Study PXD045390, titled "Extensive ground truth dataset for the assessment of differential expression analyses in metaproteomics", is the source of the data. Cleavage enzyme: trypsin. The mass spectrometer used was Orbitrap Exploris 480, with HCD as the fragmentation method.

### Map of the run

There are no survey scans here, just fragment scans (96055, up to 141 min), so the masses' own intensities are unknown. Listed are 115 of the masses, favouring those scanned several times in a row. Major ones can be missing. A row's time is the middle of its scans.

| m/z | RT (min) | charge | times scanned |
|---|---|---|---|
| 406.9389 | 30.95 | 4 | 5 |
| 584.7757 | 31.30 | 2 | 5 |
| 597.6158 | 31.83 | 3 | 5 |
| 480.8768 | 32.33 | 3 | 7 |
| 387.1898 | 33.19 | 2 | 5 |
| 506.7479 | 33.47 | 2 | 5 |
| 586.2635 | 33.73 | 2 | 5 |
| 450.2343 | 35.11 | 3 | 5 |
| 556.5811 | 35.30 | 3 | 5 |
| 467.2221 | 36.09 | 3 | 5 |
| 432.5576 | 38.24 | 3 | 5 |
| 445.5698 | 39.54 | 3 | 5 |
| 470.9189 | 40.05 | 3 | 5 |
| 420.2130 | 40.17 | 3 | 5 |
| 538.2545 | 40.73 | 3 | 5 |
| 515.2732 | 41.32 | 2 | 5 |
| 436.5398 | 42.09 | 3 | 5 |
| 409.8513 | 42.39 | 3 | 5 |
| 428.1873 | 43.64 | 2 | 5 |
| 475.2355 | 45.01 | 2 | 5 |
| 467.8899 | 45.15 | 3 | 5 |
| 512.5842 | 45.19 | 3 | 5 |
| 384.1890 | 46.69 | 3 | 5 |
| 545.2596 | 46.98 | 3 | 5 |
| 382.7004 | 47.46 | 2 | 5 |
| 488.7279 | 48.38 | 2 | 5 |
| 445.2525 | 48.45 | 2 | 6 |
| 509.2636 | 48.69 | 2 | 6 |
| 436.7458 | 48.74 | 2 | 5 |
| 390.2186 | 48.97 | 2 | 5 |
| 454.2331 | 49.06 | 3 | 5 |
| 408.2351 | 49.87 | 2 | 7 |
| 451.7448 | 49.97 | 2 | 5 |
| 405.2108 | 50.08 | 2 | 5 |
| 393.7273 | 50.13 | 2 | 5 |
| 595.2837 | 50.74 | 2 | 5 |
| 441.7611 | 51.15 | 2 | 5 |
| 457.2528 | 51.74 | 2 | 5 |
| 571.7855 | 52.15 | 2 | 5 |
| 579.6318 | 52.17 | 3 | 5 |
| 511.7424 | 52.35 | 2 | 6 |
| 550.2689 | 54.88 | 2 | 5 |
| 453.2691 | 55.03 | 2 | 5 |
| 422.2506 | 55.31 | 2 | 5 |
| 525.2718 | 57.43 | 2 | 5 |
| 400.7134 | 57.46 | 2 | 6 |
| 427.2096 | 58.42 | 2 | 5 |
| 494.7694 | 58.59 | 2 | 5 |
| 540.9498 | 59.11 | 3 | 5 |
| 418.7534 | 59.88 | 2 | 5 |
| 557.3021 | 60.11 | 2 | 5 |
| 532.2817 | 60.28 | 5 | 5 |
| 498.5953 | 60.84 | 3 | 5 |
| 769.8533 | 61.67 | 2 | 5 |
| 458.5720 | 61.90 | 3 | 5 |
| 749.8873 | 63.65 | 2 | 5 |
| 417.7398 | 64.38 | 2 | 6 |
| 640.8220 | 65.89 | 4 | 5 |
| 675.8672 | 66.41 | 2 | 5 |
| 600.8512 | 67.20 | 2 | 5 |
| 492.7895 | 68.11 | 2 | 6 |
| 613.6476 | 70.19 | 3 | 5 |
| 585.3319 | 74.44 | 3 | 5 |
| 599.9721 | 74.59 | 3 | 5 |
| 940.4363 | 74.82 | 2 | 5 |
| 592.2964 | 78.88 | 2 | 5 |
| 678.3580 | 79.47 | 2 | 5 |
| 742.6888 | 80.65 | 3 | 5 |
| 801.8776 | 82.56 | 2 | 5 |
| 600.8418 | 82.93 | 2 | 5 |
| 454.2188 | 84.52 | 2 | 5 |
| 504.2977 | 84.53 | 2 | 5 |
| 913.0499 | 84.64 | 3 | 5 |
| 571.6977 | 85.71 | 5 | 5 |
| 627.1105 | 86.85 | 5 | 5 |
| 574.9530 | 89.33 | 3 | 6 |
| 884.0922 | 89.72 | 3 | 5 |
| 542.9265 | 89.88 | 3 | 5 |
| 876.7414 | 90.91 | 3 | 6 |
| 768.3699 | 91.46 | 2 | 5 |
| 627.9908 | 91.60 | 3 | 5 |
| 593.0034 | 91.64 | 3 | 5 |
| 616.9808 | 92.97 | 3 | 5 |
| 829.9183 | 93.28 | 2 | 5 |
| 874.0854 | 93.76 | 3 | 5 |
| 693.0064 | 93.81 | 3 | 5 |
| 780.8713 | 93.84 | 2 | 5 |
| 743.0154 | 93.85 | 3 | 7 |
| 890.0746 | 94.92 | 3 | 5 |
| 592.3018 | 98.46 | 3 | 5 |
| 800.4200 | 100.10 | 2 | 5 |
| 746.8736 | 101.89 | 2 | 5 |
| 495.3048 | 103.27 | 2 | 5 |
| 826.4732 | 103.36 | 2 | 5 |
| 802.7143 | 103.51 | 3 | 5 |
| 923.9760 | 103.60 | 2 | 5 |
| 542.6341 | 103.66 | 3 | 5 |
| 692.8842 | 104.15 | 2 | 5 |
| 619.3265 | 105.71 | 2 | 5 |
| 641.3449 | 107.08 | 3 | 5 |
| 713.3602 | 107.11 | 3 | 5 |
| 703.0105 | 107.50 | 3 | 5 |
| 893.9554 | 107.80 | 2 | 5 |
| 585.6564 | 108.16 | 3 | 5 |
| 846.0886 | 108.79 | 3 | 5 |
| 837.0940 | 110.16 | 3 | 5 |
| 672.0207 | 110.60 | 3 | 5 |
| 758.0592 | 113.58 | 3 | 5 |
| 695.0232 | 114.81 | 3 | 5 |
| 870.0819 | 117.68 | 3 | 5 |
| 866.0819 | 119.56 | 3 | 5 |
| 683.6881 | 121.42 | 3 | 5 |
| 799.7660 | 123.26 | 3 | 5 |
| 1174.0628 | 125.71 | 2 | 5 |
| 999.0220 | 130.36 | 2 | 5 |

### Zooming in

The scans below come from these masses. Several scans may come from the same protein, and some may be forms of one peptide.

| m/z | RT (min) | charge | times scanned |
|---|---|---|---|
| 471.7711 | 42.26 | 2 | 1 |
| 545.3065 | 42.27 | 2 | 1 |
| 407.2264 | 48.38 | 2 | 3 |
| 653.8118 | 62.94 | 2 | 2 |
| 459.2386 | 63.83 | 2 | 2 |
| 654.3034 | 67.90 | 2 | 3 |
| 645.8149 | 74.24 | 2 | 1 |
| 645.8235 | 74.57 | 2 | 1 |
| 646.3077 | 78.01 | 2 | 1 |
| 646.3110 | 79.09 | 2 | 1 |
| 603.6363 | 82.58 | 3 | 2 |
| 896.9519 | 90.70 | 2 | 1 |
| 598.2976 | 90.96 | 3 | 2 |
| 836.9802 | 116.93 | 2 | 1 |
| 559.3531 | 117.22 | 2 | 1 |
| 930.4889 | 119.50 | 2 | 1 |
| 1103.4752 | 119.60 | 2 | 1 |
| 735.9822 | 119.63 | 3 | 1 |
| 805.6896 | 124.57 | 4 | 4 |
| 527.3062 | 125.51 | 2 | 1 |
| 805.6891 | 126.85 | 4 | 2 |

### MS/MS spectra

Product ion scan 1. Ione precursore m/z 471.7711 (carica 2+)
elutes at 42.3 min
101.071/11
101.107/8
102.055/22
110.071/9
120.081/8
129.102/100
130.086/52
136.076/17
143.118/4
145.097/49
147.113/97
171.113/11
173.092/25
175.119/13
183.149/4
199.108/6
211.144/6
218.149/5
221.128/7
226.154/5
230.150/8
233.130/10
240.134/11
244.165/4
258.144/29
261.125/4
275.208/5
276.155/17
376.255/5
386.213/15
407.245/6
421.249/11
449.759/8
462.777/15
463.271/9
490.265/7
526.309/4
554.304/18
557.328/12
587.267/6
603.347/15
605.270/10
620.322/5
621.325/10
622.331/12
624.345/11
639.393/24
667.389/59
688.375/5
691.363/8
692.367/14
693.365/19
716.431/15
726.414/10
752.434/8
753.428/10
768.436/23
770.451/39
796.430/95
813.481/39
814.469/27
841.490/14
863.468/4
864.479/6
Candidate peptides:
1) TAGRPALEK (prob. 0.99)
Protein: Mannitol 2-dehydrogenase (mtlK, Q1MBI0, Rhizobium johnstonii)
Interpreted peaks: {"147.113": "y1", "276.155": "y2", "557.328": "y5", "770.451": "y7", "841.490": "y8", "421.249": "y8(2+)", "173.092": "b2", "386.213": "b4", "554.304": "b6", "667.389": "b7", "796.430": "b8", "129.102": "y1-H2O", "130.086": "y1-NH3", "258.144": "y2-H2O", "752.434": "y7-H2O", "753.428": "y7-NH3", "233.130": "b5-H2O(2+)", "145.097": "a2", "526.309": "a6", "639.393": "a7", "768.436": "a8", "101.107": "Imm-K", "102.055": "Imm-E"}

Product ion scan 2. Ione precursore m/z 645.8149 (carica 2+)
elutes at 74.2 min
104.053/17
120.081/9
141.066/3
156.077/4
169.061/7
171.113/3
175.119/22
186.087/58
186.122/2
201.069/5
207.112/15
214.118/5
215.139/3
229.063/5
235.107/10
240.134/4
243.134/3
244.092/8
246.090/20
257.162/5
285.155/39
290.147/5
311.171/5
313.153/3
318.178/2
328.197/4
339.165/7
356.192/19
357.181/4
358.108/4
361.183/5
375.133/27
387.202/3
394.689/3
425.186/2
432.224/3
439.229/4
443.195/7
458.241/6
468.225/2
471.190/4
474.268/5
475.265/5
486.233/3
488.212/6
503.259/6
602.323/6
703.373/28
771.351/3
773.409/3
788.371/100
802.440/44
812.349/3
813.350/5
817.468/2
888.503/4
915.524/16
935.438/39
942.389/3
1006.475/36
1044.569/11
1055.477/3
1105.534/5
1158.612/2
Candidate peptides:
1) ANVAFPNGMVDR (prob. 0.99)
Protein: Mannitol 2-dehydrogenase (mtlK, Q1MBI0, Rhizobium johnstonii)
Interpreted peaks: {"175.119": "y1", "290.147": "y2", "788.371": "y7", "394.689": "y7(2+)", "935.438": "y8", "468.225": "y8(2+)", "1006.475": "y9", "186.087": "b2", "285.155": "b3", "356.192": "b4", "503.259": "b5", "771.351": "y7-NH3", "169.061": "b2-NH3", "339.165": "b4-NH3", "486.233": "b5-NH3", "257.162": "a3", "328.197": "a4", "475.265": "a5", "171.113": "int. VA", "186.122": "int. NV-CO", "214.118": "int. NV", "318.178": "int. VAF", "432.224": "int. NVAF", "104.053": "Imm-M", "120.081": "Imm-F"}

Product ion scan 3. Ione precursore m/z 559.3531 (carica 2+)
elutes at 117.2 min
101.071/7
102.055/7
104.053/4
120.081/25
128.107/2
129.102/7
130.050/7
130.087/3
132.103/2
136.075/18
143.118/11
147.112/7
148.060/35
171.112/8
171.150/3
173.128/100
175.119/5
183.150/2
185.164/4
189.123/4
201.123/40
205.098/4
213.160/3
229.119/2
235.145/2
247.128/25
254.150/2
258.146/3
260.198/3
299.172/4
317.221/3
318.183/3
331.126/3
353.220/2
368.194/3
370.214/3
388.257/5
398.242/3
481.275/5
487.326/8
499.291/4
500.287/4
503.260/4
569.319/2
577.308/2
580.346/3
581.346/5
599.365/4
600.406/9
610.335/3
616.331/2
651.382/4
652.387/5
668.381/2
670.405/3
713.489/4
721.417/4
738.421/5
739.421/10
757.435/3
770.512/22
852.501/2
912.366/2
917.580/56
Candidate peptides:
1) TVFGLIVAGLK (prob. 0.99)
Protein: Mannitol 2-dehydrogenase (mtlK, Q1MBI0, Rhizobium johnstonii)
Interpreted peaks: {"147.112": "y1", "260.198": "y2", "317.221": "y3", "388.257": "y4", "487.326": "y5", "600.406": "y6", "713.489": "y7", "770.512": "y8", "917.580": "y9", "201.123": "b2", "129.102": "y1-H2O", "130.087": "y1-NH3", "500.287": "b5-H2O", "173.128": "a2", "143.118": "int. GL-CO", "171.112": "int. GL", "185.164": "int. IV-CO", "205.098": "int. FG", "213.160": "int. IV", "318.183": "int. FGL", "120.081": "Imm-F"}

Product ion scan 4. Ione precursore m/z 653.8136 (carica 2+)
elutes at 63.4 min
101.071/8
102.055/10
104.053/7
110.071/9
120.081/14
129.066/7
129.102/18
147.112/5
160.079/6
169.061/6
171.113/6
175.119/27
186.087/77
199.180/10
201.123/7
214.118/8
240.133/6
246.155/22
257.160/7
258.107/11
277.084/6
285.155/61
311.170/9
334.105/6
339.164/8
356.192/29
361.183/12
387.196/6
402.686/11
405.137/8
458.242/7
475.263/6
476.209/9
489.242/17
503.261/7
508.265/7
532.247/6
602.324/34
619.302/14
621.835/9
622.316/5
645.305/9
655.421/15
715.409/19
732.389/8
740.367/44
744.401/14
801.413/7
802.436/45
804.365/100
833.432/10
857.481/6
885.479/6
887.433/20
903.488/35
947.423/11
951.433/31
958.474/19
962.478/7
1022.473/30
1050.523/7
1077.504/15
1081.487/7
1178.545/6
Relative to scan 2, the neutral mass is about 16.00 Da heavier. Recurring here: that scan's b2, b3, b4, b5 and y1. Moved by the same mass, divided by the ion's charge: that scan's y7 to 804.365, y7(2+) to 402.686, y8 to 951.433, y9 to 1022.473.
Candidate peptides:
1) ANVAFPNGM(ox)VDR (prob. 0.90)
Protein: Mannitol 2-dehydrogenase (mtlK, Q1MBI0, Rhizobium johnstonii)
Interpreted peaks: {"175.119": "y1", "804.365": "y7", "402.686": "y7(2+)", "951.433": "y8", "1022.473": "y9", "186.087": "b2", "285.155": "b3", "356.192": "b4", "503.261": "b5", "740.367": "y7-CH4SO", "887.433": "y8-CH4SO", "958.474": "y9-CH4SO", "169.061": "b2-NH3", "339.164": "b4-NH3", "257.160": "a3", "475.263": "a5", "645.305": "p-NH3(2+)", "171.113": "int. VA", "214.118": "int. NV", "104.053": "Imm-M", "120.081": "Imm-F"}
Apparently also in the isolation window: AGEM(ox)TSILQDAR (2+), giving b2 129.066, y2 246.155, b3 258.107, y3 361.183, y4 489.242, y5 602.324, y6 715.409, y7 802.436, y8 903.488, y9 1050.523

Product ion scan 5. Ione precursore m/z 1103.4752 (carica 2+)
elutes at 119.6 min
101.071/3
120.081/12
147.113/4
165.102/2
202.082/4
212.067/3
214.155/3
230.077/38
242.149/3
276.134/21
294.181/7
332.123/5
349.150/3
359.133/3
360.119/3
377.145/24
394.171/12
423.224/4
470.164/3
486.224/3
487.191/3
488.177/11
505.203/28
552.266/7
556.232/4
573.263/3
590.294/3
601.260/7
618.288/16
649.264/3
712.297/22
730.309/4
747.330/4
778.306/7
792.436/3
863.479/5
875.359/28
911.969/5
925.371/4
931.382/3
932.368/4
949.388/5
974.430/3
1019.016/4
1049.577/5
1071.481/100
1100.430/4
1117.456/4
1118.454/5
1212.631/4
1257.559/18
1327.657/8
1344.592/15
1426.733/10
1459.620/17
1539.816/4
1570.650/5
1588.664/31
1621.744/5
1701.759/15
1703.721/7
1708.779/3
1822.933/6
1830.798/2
Candidate peptides:
1) DNFQIEDSWPVYC(cam)EEFK (prob. 0.99)
Protein: Mannitol 2-dehydrogenase (mtlK, Q1MBI0, Rhizobium johnstonii)
Interpreted peaks: {"147.113": "y1", "294.181": "y2", "423.224": "y3", "552.266": "y4", "712.297": "y5", "875.359": "y6", "974.430": "y7", "1071.481": "y8", "1257.559": "y9", "1344.592": "y10", "1459.620": "y11", "730.309": "y11(2+)", "1588.664": "y12", "1701.759": "y13", "230.077": "b2", "377.145": "b3", "505.203": "b4", "618.288": "b5", "747.330": "b6", "949.388": "b8", "1570.650": "y12-H2O", "212.067": "b2-H2O", "359.133": "b3-H2O", "360.119": "b3-NH3", "487.191": "b4-H2O", "488.177": "b4-NH3", "601.260": "b5-NH3", "931.382": "b8-H2O", "932.368": "b8-NH3", "1117.456": "b9-H2O", "202.082": "a2", "349.150": "a3", "590.294": "a5", "214.155": "int. QI-CO", "242.149": "int. QI", "276.134": "int. FQ", "649.264": "int. PVYC(cam)E", "778.306": "int. PVYC(cam)EE", "101.071": "Imm-Q", "120.081": "Imm-F", "1118.454": "b9-H2O+i"}

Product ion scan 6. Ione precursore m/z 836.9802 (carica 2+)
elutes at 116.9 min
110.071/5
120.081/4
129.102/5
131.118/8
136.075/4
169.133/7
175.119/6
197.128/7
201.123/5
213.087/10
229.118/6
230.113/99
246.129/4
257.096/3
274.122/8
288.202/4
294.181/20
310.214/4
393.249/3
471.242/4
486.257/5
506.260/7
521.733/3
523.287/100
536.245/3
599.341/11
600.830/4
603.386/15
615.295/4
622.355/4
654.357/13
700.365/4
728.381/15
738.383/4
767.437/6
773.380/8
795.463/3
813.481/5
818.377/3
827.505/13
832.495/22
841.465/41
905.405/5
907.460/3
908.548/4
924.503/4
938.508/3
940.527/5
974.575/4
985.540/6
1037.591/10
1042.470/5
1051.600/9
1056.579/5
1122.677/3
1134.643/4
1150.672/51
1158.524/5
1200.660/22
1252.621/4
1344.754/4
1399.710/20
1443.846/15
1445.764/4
Candidate peptides:
1) LEKDEIIPIVPPVPN (prob. 0.99)
Protein: Mannitol 2-dehydrogenase (mtlK, Q1MBI0, Rhizobium johnstonii)
Interpreted peaks: {"230.113": "y2", "523.287": "y5", "622.355": "y6", "832.495": "y8", "486.257": "b4", "615.295": "b5", "728.381": "b6", "841.465": "b7", "1051.600": "b9", "1150.672": "b10", "1443.846": "b13", "213.087": "y2-NH3", "506.260": "y5-NH3", "1122.677": "a10", "169.133": "int. VP-CO", "197.128": "int. VP", "294.181": "int. VPP", "310.214": "int. PIV", "393.249": "int. VPPV", "471.242": "int. DEII", "603.386": "int. PIVPPV"}

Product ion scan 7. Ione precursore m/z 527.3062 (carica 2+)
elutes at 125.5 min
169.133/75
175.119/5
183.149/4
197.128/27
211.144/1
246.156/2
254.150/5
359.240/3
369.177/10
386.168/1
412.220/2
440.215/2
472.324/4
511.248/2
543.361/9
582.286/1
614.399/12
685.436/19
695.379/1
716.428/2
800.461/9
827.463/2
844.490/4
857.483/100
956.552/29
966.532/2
Candidate peptides:
1) PVGDAAAIIAR (prob. 0.99)
Protein: Mannitol 2-dehydrogenase (mtlK, Q1MBI0, Rhizobium johnstonii)
Interpreted peaks: {"175.119": "y1", "246.156": "y2", "359.240": "y3", "472.324": "y4", "543.361": "y5", "614.399": "y6", "685.436": "y7", "800.461": "y8", "857.483": "y9", "956.552": "y10", "197.128": "b2", "254.150": "b3", "369.177": "b4", "440.215": "b5", "511.248": "b6", "582.286": "b7", "169.133": "a2", "412.220": "a5"}

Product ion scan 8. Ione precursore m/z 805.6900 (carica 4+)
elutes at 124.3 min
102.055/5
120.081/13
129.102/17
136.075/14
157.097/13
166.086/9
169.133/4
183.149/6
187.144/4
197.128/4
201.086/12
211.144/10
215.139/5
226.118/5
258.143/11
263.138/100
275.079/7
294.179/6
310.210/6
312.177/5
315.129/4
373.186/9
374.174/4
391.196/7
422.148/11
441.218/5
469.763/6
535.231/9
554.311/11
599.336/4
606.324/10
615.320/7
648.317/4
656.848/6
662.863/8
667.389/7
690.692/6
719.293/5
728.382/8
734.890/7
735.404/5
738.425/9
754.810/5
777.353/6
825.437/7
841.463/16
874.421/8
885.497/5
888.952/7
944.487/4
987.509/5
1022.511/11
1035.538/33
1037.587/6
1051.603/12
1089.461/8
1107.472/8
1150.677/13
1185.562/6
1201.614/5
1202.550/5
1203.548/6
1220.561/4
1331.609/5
Compared with scan 6, the neutral mass is about 1546.79 Da heavier. Recurring here: scan 6's b6, b7, b9 and b10.
Candidate peptides:
1) LEKDEIIPIVPPVPNTSLTDYFALIEHR (prob. 0.90)
Protein: Mannitol 2-dehydrogenase (mtlK, Q1MBI0, Rhizobium johnstonii)
Interpreted peaks: {"312.177": "y2", "441.218": "y3", "554.311": "y4", "667.389": "y5", "738.425": "y6", "885.497": "y7", "888.952": "y15(2+)", "1035.538": "y18(2+)", "690.692": "y18(3+)", "728.382": "b6", "841.463": "b7", "469.763": "b8(2+)", "1051.603": "b9", "1150.677": "b10", "215.139": "a2", "294.179": "int. VPP", "310.210": "int. PIV", "606.324": "int. PPVPNT", "102.055": "Imm-E", "120.081": "Imm-F", "136.075": "Imm-Y"}

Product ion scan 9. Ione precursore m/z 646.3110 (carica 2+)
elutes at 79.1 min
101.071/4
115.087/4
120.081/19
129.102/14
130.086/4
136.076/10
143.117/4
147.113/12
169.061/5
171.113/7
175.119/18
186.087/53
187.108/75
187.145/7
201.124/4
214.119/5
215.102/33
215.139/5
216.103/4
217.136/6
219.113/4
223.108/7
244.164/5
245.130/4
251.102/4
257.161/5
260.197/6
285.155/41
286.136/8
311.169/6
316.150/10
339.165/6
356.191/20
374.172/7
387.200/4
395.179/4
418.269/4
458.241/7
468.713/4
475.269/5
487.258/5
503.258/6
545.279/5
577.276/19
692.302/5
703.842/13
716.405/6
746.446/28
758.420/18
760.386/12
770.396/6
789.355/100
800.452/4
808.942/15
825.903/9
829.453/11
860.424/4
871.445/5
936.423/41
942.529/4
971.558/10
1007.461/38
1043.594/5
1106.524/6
Relative to scan 2, the neutral mass is about 0.99 Da heavier. Shared peaks include scan 2's b2, b3, b4, b5 and y1. Shifted by that mass, divided by the ion's charge: that scan's y7 to 789.355, y7(2+) to 395.179, y8 to 936.423, y8(2+) to 468.713, y9 to 1007.461.
Candidate peptides:
1) ANVAFPN(deam)GMVDR (prob. 0.99)
Protein: Mannitol 2-dehydrogenase (mtlK, Q1MBI0, Rhizobium johnstonii)
Interpreted peaks: {"175.119": "y1", "577.276": "y5", "692.302": "y6", "789.355": "y7", "395.179": "y7(2+)", "936.423": "y8", "468.713": "y8(2+)", "1007.461": "y9", "1106.524": "y10", "186.087": "b2", "285.155": "b3", "356.191": "b4", "503.258": "b5", "169.061": "b2-NH3", "339.165": "b4-NH3", "257.161": "a3", "475.269": "a5", "143.117": "int. VA-CO", "171.113": "int. VA", "187.108": "int. VD-CO", "214.119": "int. NV", "215.102": "int. VD", "219.113": "int. AF", "245.130": "int. FP", "120.081": "Imm-F"}

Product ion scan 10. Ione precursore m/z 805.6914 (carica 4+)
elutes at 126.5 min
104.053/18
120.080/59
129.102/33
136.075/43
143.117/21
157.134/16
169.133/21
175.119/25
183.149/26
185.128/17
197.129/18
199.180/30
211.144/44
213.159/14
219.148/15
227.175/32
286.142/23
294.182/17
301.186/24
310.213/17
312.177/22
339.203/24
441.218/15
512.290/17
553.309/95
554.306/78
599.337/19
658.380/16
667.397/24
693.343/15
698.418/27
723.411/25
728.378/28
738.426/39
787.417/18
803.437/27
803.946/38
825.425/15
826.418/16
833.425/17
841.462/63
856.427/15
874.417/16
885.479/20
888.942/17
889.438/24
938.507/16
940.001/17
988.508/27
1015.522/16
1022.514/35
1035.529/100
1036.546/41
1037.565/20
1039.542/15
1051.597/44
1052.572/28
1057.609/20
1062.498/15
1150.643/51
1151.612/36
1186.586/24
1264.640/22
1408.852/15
Same precursor as scan 8, but 2 min later. Shared peaks include that scan's y2, y3, y4, y5, y6, y7, y15(2+) and y18(2+).
Candidate peptides:
1) LEKDEIIPIVPPVPNTSLTDYFALIEHR (prob. 0.98)
Protein: Mannitol 2-dehydrogenase (mtlK, Q1MBI0, Rhizobium johnstonii)
Interpreted peaks: {"175.119": "y1", "312.177": "y2", "441.218": "y3", "554.306": "y4", "667.397": "y5", "738.426": "y6", "885.479": "y7", "1264.640": "y10", "888.942": "y15(2+)", "1035.529": "y18(2+)", "728.378": "b6", "841.462": "b7", "938.507": "b8", "1051.597": "b9", "1150.643": "b10", "294.182": "int. VPP", "310.213": "int. PIV", "120.080": "Imm-F", "136.075": "Imm-Y", "889.438": "y15(2+)+i"}

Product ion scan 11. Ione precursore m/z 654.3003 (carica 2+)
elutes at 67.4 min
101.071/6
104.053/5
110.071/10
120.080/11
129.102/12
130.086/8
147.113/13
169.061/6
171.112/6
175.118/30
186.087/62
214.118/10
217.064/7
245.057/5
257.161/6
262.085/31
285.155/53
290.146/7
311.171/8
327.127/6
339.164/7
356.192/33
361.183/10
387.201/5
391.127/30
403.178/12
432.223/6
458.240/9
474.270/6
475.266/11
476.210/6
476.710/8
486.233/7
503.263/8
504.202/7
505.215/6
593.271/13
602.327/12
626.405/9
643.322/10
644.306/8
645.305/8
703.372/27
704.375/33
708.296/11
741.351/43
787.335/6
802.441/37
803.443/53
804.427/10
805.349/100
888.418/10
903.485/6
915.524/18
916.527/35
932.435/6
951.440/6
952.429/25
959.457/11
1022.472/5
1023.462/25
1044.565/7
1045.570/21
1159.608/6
Relative to scan 4, this peptide measures about 0.97 Da heavier. Recurring here: scan 4's b2, b3, b4, b5 and y1. Moved by the same mass, divided by the ion's charge: that scan's y7 to 805.349, y7(2+) to 403.178, y9 to 1023.462.
Candidate peptides:
1) ANVAFPN(deam)GM(ox)VDR (prob. 0.90)
Protein: Mannitol 2-dehydrogenase (mtlK, Q1MBI0, Rhizobium johnstonii)
Interpreted peaks: {"175.118": "y1", "290.146": "y2", "593.271": "y5", "708.296": "y6", "805.349": "y7", "403.178": "y7(2+)", "476.710": "y8(2+)", "1023.462": "y9", "186.087": "b2", "285.155": "b3", "356.192": "b4", "503.263": "b5", "741.351": "y7-CH4SO", "787.335": "y7-H2O", "888.418": "y8-CH4SO", "959.457": "y9-CH4SO", "169.061": "b2-NH3", "339.164": "b4-NH3", "486.233": "b5-NH3", "257.161": "a3", "475.266": "a5", "645.305": "p-H2O(2+)", "171.112": "int. VA", "214.118": "int. NV", "432.223": "int. NVAF", "104.053": "Imm-M", "120.080": "Imm-F"}

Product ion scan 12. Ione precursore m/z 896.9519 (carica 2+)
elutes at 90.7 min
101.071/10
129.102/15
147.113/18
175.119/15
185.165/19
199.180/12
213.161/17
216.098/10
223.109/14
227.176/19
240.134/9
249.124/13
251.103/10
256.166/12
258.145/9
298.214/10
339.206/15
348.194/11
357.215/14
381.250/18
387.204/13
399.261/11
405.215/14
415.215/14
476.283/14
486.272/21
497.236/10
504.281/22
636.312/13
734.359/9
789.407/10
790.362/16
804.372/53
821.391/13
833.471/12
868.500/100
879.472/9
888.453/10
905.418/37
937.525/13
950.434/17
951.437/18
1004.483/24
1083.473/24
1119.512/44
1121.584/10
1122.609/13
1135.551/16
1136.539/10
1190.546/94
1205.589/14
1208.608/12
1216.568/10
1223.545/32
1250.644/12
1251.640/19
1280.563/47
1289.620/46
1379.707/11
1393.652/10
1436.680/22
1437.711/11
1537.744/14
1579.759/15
Candidate peptides:
1) VGVTFVADVTPYEHMK (prob. 0.99)
Protein: Mannitol 2-dehydrogenase (mtlK, Q1MBI0, Rhizobium johnstonii)
Interpreted peaks: {"147.113": "y1", "415.215": "y3", "804.372": "y6", "905.418": "y7", "1004.483": "y8", "1119.512": "y9", "1190.546": "y10", "1289.620": "y11", "1436.680": "y12", "1537.744": "y13", "256.166": "b3", "357.215": "b4", "504.281": "b5", "789.407": "b8", "636.312": "y11-H2O(2+)", "339.206": "b4-H2O", "486.272": "b5-H2O", "129.102": "a2", "476.283": "a5", "888.453": "p-NH3(2+)", "240.134": "int. GVT-H2O", "249.124": "int. TF", "258.145": "int. GVT", "348.194": "int. VTF", "405.215": "int. GVTF"}
Apparently also in the isolation window: ILATLGPASSEESM(ox)IEK (2+), giving b2 227.176, b3 298.214, b4 399.261, y11 1223.545, y12 1280.563, y13 1393.652

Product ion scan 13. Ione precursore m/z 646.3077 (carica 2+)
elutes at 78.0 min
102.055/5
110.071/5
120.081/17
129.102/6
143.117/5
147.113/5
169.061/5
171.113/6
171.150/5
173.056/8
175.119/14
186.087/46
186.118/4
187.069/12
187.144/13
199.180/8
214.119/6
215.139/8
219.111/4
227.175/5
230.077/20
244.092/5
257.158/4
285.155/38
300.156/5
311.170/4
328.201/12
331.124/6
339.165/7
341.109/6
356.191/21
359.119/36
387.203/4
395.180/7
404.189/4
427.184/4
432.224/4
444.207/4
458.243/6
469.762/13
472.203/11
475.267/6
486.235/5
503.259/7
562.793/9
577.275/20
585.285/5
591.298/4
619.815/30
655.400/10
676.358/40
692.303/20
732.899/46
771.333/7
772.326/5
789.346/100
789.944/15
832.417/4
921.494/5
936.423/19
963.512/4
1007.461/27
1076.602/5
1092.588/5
Same precursor as scan 9. Shared peaks include scan 9's b4, b5, y1, y5, y6, y7(2+), y8 and y9.
Candidate peptides:
1) ANVAFPN(deam)GMVDR (prob. 0.99)
Protein: Mannitol 2-dehydrogenase (mtlK, Q1MBI0, Rhizobium johnstonii)
Interpreted peaks: {"175.119": "y1", "577.275": "y5", "692.303": "y6", "395.180": "y7(2+)", "936.423": "y8", "1007.461": "y9", "186.087": "b2", "285.155": "b3", "356.191": "b4", "503.259": "b5", "772.326": "y7-NH3", "169.061": "b2-NH3", "339.165": "b4-NH3", "486.235": "b5-NH3", "257.158": "a3", "475.267": "a5", "143.117": "int. VA-CO", "171.113": "int. VA", "173.056": "int. N(deam)G", "214.119": "int. NV", "219.111": "int. AF", "432.224": "int. NVAF", "120.081": "Imm-F"}

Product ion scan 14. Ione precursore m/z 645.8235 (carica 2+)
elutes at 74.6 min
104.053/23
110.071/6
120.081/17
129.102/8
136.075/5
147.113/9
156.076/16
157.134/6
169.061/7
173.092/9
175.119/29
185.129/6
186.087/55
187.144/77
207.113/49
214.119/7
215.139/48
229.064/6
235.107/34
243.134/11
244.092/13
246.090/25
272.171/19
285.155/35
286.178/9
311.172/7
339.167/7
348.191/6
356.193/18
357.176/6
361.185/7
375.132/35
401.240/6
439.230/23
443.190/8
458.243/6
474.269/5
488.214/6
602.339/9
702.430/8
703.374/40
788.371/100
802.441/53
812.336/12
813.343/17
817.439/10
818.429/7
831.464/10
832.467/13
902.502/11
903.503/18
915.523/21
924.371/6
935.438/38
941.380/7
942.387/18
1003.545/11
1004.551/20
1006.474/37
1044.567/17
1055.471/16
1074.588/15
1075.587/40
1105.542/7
Same precursor as scan 2 and at about the same time. The peaks in common include that scan's b2, b3, b4, y1, y7, y8 and y9.
Candidate peptides:
1) ANVAFPNGMVDR (prob. 0.90)
Protein: Mannitol 2-dehydrogenase (mtlK, Q1MBI0, Rhizobium johnstonii)
Interpreted peaks: {"175.119": "y1", "788.371": "y7", "935.438": "y8", "1006.474": "y9", "1105.542": "y10", "186.087": "b2", "285.155": "b3", "356.193": "b4", "169.061": "b2-NH3", "339.167": "b4-NH3", "104.053": "Imm-M", "120.081": "Imm-F"}
Apparently also in the isolation window: SFLEDEEPSVH (2+), giving y1 156.076, b2 235.107, b3 348.191, y4 439.230, y7 812.336, y8 941.380

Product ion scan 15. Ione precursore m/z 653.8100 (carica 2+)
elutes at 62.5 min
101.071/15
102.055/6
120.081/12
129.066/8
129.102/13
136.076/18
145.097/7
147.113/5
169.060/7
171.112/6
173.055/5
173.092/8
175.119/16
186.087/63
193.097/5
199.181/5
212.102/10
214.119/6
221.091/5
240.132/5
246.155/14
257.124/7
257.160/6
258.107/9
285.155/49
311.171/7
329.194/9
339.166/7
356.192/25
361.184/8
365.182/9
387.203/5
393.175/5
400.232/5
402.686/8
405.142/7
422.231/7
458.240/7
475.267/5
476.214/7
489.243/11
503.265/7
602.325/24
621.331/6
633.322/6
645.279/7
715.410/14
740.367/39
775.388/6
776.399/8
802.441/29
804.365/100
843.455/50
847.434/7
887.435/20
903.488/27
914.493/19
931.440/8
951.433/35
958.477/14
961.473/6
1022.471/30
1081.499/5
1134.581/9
The same precursor as scan 4. The peaks in common include scan 4's b3, b4, b5, y1, y7, y7(2+), y8 and y9.
Candidate peptides:
1) ANVAFPNGM(ox)VDR (prob. 0.90)
Protein: Mannitol 2-dehydrogenase (mtlK, Q1MBI0, Rhizobium johnstonii)
Interpreted peaks: {"175.119": "y1", "804.365": "y7", "402.686": "y7(2+)", "951.433": "y8", "1022.471": "y9", "186.087": "b2", "285.155": "b3", "356.192": "b4", "503.265": "b5", "740.367": "y7-CH4SO", "887.435": "y8-CH4SO", "958.477": "y9-CH4SO", "169.060": "b2-NH3", "339.166": "b4-NH3", "257.160": "a3", "475.267": "a5", "171.112": "int. VA", "212.102": "int. PN", "214.119": "int. NV", "120.081": "Imm-F"}
Apparently also in the isolation window: AGEM(ox)TSILQDAR (2+), giving b2 129.066, y2 246.155, b3 258.107, y3 361.184, b4 405.142, y4 489.243, y5 602.325, y6 715.410, y7 802.441, y8 903.488

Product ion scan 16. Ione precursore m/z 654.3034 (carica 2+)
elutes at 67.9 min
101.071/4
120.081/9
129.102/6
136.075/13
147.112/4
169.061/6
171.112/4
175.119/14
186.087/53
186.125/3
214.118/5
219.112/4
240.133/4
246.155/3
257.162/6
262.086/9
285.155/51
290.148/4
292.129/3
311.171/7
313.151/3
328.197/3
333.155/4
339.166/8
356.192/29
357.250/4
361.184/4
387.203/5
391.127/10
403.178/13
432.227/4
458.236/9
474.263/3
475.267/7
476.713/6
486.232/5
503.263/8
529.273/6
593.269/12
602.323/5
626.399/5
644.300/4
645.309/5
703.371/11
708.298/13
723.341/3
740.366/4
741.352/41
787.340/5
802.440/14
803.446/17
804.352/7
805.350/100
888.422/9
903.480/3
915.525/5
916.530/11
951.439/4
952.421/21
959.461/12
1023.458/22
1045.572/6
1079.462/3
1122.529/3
The same precursor as scan 11 and at about the same time. The peaks in common include that scan's y1, y2, y5, y6, y7, y7(2+), y8(2+) and y9.
Candidate peptides:
1) ANVAFPN(deam)GM(ox)VDR (prob. 0.99)
Protein: Mannitol 2-dehydrogenase (mtlK, Q1MBI0, Rhizobium johnstonii)
Interpreted peaks: {"175.119": "y1", "290.148": "y2", "593.269": "y5", "708.298": "y6", "805.350": "y7", "403.178": "y7(2+)", "952.421": "y8", "476.713": "y8(2+)", "1023.458": "y9", "1122.529": "y10", "186.087": "b2", "285.155": "b3", "356.192": "b4", "503.263": "b5", "529.273": "y5-CH4SO", "644.300": "y6-CH4SO", "741.352": "y7-CH4SO", "787.340": "y7-H2O", "888.422": "y8-CH4SO", "959.461": "y9-CH4SO", "169.061": "b2-NH3", "339.166": "b4-NH3", "486.232": "b5-NH3", "257.162": "a3", "328.197": "a4", "475.267": "a5", "171.112": "int. VA", "186.125": "int. NV-CO", "214.118": "int. NV", "219.112": "int. AF", "432.227": "int. NVAF", "120.081": "Imm-F"}

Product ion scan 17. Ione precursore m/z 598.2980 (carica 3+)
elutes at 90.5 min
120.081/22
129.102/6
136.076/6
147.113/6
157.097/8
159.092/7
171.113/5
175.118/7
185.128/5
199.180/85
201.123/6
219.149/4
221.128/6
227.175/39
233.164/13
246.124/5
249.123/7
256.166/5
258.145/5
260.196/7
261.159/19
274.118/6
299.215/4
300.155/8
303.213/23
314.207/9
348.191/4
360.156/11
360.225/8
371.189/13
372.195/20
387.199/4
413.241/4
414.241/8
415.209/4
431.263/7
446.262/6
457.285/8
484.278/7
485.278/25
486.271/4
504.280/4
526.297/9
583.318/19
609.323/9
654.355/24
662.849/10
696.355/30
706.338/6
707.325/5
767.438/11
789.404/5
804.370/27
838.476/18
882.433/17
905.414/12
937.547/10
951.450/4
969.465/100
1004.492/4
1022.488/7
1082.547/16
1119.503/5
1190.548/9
The same neutral mass as scan 12, at another charge and at about the same time. The peaks in common include scan 12's b8, y1, y3, y6, y7, y8, y9 and y10.
Candidate peptides:
1) VGVTFVADVTPYEHMK (prob. 0.90)
Protein: Mannitol 2-dehydrogenase (mtlK, Q1MBI0, Rhizobium johnstonii)
Interpreted peaks: {"147.113": "y1", "415.209": "y3", "707.325": "y5", "804.370": "y6", "905.414": "y7", "1004.492": "y8", "1119.503": "y9", "1190.548": "y10", "157.097": "b2", "256.166": "b3", "504.280": "b5", "789.404": "b8", "486.271": "b5-H2O", "129.102": "a2", "120.081": "Imm-F", "136.076": "Imm-Y"}
Apparently also in the isolation window: ILSWSYGEIK (2+), giving b2 227.175, y2 260.196, b3 314.207, y4 446.262, y5 609.323, y6 696.355, y7 882.433, y8 969.465, y9 1082.547

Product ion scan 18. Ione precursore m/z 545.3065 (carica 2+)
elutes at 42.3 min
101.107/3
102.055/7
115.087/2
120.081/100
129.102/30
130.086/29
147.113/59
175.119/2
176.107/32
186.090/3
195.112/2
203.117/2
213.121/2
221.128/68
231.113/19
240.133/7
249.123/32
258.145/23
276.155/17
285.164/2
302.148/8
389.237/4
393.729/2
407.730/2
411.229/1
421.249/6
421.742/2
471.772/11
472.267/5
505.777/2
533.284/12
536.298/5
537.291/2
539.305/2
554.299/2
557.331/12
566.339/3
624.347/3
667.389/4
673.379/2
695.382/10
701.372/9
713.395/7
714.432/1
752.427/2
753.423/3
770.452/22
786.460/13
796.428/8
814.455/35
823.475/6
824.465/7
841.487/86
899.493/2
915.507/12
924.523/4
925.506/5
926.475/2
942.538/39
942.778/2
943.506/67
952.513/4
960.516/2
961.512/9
Against scan 1, this peptide measures about 147.07 Da heavier. Shared peaks include that scan's y1, y2, y5, y7, y8 and y8(2+). Moved by the same mass: that scan's b4 to 533.284 (b5 here), b6 to 701.372 (b7 here), b7 to 814.455 (b8 here), b8 to 943.506 (b9 here).
Candidate peptides:
1) FTAGRPALEK (prob. 0.99)
Protein: Mannitol 2-dehydrogenase (mtlK, Q1MBI0, Rhizobium johnstonii)
Interpreted peaks: {"147.113": "y1", "276.155": "y2", "389.237": "y3", "557.331": "y5", "770.452": "y7", "841.487": "y8", "421.249": "y8(2+)", "942.538": "y9", "471.772": "y9(2+)", "249.123": "b2", "533.284": "b5", "701.372": "b7", "814.455": "b8", "407.730": "b8(2+)", "943.506": "b9", "129.102": "y1-H2O", "130.086": "y1-NH3", "258.145": "y2-H2O", "753.423": "y7-NH3", "823.475": "y8-H2O", "824.465": "y8-NH3", "924.523": "y9-H2O", "231.113": "b2-H2O", "302.148": "b3-H2O", "926.475": "b9-NH3", "221.128": "a2", "673.379": "a7", "786.460": "a8", "915.507": "a9", "536.298": "p-H2O(2+)", "101.107": "Imm-K", "102.055": "Imm-E", "120.081": "Imm-F"}

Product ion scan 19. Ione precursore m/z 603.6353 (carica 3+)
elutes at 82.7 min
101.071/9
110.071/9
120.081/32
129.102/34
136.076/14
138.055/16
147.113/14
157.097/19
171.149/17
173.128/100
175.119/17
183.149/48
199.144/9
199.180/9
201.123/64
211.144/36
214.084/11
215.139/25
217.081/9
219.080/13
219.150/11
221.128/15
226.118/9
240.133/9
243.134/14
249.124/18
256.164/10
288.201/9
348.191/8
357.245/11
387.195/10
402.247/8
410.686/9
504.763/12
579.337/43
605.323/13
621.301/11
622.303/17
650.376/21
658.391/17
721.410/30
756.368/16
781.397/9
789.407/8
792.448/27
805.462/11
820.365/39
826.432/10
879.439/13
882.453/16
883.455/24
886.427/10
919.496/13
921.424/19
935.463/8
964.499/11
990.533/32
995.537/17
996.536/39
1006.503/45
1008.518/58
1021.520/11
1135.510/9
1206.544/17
Compared with scan 12, this peptide measures about 15.99 Da heavier. The peaks in common include scan 12's b3, b8 and y1. Moved by the same mass: that scan's y6 to 820.365, y9 to 1135.510, y10 to 1206.544.
Candidate peptides:
1) VGVTFVADVTPYEHM(ox)K (prob. 0.99)
Protein: Mannitol 2-dehydrogenase (mtlK, Q1MBI0, Rhizobium johnstonii)
Interpreted peaks: {"147.113": "y1", "820.365": "y6", "410.686": "y6(2+)", "1135.510": "y9", "1206.544": "y10", "157.097": "b2", "256.164": "b3", "789.407": "b8", "756.368": "y6-CH4SO", "129.102": "a2", "110.071": "Imm-H", "120.081": "Imm-F", "136.076": "Imm-Y"}

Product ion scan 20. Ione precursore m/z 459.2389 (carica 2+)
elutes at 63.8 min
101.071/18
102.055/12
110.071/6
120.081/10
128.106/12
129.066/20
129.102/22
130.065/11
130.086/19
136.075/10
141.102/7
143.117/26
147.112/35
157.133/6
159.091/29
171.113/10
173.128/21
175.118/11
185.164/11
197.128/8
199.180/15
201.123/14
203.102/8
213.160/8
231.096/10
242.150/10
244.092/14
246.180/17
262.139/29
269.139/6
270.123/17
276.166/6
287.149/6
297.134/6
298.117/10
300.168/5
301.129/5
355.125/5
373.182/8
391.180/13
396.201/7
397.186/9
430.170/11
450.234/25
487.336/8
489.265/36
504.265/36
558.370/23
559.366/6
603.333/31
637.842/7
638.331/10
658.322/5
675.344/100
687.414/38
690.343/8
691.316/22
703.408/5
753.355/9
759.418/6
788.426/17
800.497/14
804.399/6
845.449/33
Candidate peptides:
1) QWVLEDK (prob. 0.99)
Protein: Mannitol 2-dehydrogenase (mtlK, Q1MBI0, Rhizobium johnstonii)
Interpreted peaks: {"147.112": "y1", "262.139": "y2", "391.180": "y3", "504.265": "y4", "603.333": "y5", "129.102": "y1-H2O", "130.086": "y1-NH3", "297.134": "b2-H2O", "298.117": "b2-NH3", "396.201": "b3-H2O", "397.186": "b3-NH3", "638.331": "b5-H2O", "753.355": "b6-H2O", "101.071": "a1", "287.149": "a2", "450.234": "p-H2O(2+)", "102.055": "Imm-E", "159.091": "Imm-W"}
Apparently also in the isolation window: VTEDQIEAAIRK (3+), giving b2 201.123, y4 487.336, y5 558.370, y6 687.414, y7 800.497

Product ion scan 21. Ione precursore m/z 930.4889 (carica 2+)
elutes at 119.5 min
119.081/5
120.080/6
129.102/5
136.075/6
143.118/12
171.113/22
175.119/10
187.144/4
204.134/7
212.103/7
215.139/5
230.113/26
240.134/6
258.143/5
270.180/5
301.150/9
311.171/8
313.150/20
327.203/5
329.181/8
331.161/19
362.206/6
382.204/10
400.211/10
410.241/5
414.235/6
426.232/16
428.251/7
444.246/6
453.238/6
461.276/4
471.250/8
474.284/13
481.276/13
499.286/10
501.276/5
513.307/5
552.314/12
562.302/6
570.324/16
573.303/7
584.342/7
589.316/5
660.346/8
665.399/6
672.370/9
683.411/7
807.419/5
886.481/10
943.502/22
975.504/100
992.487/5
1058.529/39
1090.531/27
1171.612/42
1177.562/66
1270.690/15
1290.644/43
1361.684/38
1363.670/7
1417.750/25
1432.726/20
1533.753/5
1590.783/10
Candidate peptides:
1) AVVGTAALSDPAFADWIR (prob. 0.99)
Protein: Mannitol 2-dehydrogenase (mtlK, Q1MBI0, Rhizobium johnstonii)
Interpreted peaks: {"175.119": "y1", "474.284": "y3", "589.316": "y4", "660.346": "y5", "807.419": "y6", "975.504": "y8", "1090.531": "y9", "1177.562": "y10", "1290.644": "y11", "1361.684": "y12", "1432.726": "y13", "1533.753": "y14", "1590.783": "y15", "171.113": "b2", "270.180": "b3", "327.203": "b4", "428.251": "b5", "499.286": "b6", "570.324": "b7", "683.411": "b8", "410.241": "b5-H2O", "481.276": "b6-H2O", "552.314": "b7-H2O", "665.399": "b8-H2O", "143.118": "a2", "212.103": "int. GTA-H2O", "230.113": "int. GTA", "240.134": "int. VGT-H2O", "258.143": "int. VGT", "301.150": "int. GTAA", "329.181": "int. VGTA", "120.080": "Imm-F"}

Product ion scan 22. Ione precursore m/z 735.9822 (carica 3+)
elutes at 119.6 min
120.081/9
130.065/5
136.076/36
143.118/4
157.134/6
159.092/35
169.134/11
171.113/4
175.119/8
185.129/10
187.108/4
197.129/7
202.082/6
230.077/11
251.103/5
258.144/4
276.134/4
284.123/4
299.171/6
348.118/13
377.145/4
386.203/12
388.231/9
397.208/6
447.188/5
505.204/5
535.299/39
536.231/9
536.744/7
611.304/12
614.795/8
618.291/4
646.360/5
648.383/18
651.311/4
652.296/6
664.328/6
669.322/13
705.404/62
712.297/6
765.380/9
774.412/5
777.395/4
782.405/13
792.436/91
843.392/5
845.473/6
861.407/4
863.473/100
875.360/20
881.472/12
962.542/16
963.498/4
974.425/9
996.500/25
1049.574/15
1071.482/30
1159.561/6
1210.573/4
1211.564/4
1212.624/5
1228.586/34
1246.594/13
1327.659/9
The same neutral mass as scan 5, in a different charge state and at about the same time. Shared peaks include that scan's b2, b3, b4, b5, y5, y6, y7 and y8.
Candidate peptides:
1) DNFQIEDSWPVYC(cam)EEFK (prob. 0.99)
Protein: Mannitol 2-dehydrogenase (mtlK, Q1MBI0, Rhizobium johnstonii)
Interpreted peaks: {"712.297": "y5", "875.360": "y6", "974.425": "y7", "1071.482": "y8", "230.077": "b2", "377.145": "b3", "505.204": "b4", "618.291": "b5", "202.082": "a2", "120.081": "Imm-F", "136.076": "Imm-Y", "159.092": "Imm-W"}
Apparently also in the isolation window: LANSPGEIVDYSVASGIFNVR (3+), giving y1 175.119, b2 185.129, b3 299.171, b4 386.203, y3 388.231, y4 535.299, y5 648.383, b7 669.322, y6 705.404, b8 782.405, y7 792.436, y8 863.473, b9 881.472, y9 962.542, b10 996.500, y10 1049.574, b11 1159.561, b12 1246.594, y12 1327.659

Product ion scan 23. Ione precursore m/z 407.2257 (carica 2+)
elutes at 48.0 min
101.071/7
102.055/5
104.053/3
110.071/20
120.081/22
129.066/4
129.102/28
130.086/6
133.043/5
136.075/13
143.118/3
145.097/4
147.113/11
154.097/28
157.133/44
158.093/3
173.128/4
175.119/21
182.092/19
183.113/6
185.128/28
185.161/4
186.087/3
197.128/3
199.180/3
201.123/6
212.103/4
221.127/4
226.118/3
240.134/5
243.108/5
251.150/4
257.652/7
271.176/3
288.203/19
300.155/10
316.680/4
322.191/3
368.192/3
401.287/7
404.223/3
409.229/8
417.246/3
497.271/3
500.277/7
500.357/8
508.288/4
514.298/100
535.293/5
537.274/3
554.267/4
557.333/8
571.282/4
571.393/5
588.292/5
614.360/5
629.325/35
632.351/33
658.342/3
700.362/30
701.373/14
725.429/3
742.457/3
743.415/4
Candidate peptides:
1) LADPEIR (prob. 0.98)
Protein: Mannitol 2-dehydrogenase (mtlK, Q1MBI0, Rhizobium johnstonii)
Interpreted peaks: {"175.119": "y1", "288.203": "y2", "417.246": "y3", "514.298": "y4", "257.652": "y4(2+)", "629.325": "y5", "700.362": "y6", "185.128": "b2", "300.155": "b3", "158.093": "y1-NH3", "271.176": "y2-NH3", "497.271": "y4-NH3", "157.133": "a2", "102.055": "Imm-E"}
Apparently also in the isolation window: AGNAVILR (2+), giving b2 129.066, b3 243.108, y3 401.287, y4 500.357, y5 571.393, y7 742.457

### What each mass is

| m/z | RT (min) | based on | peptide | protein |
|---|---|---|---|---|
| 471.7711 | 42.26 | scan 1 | TAGRPALEK | mtlK |
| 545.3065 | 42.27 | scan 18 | FTAGRPALEK | mtlK |
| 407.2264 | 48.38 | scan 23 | LADPEIR | mtlK |
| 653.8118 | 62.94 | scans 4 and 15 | ANVAFPNGM(ox)VDR | mtlK |
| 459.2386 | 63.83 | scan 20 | QWVLEDK | mtlK |
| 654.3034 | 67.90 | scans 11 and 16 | ANVAFPN(deam)GM(ox)VDR | mtlK |
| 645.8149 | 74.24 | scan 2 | ANVAFPNGMVDR | mtlK |
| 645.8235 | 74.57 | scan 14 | ANVAFPNGMVDR | mtlK |
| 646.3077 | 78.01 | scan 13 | ANVAFPN(deam)GMVDR | mtlK |
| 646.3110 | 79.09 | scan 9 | ANVAFPN(deam)GMVDR | mtlK |
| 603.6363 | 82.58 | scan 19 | VGVTFVADVTPYEHM(ox)K | mtlK |
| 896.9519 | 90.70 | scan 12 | VGVTFVADVTPYEHMK | mtlK |
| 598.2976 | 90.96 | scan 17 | VGVTFVADVTPYEHMK | mtlK |
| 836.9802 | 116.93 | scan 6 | LEKDEIIPIVPPVPN | mtlK |
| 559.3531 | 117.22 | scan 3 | TVFGLIVAGLK | mtlK |
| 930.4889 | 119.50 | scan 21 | AVVGTAALSDPAFADWIR | mtlK |
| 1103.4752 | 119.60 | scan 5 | DNFQIEDSWPVYC(cam)EEFK | mtlK |
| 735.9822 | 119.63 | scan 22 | DNFQIEDSWPVYC(cam)EEFK | mtlK |
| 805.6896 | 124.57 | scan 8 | LEKDEIIPIVPPVPNTSLTDYFALIEHR | mtlK |
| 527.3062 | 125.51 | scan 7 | PVGDAAAIIAR | mtlK |
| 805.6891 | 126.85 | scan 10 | LEKDEIIPIVPPVPNTSLTDYFALIEHR | mtlK |

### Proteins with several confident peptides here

- Scans 1, 2, 3, 4, 5, 6, 7, 8, 9, 10, 11, 12, 13, 14, 15, 16, 17, 18, 19, 20, 21, 22 and 23: 12 peptides of Mannitol 2-dehydrogenase (mtlK, Q1MBI0, Rhizobium johnstonii). These scans cover residues 108-125, 163-173, 201-230, 245-294 and 333-360 of its 493 residues.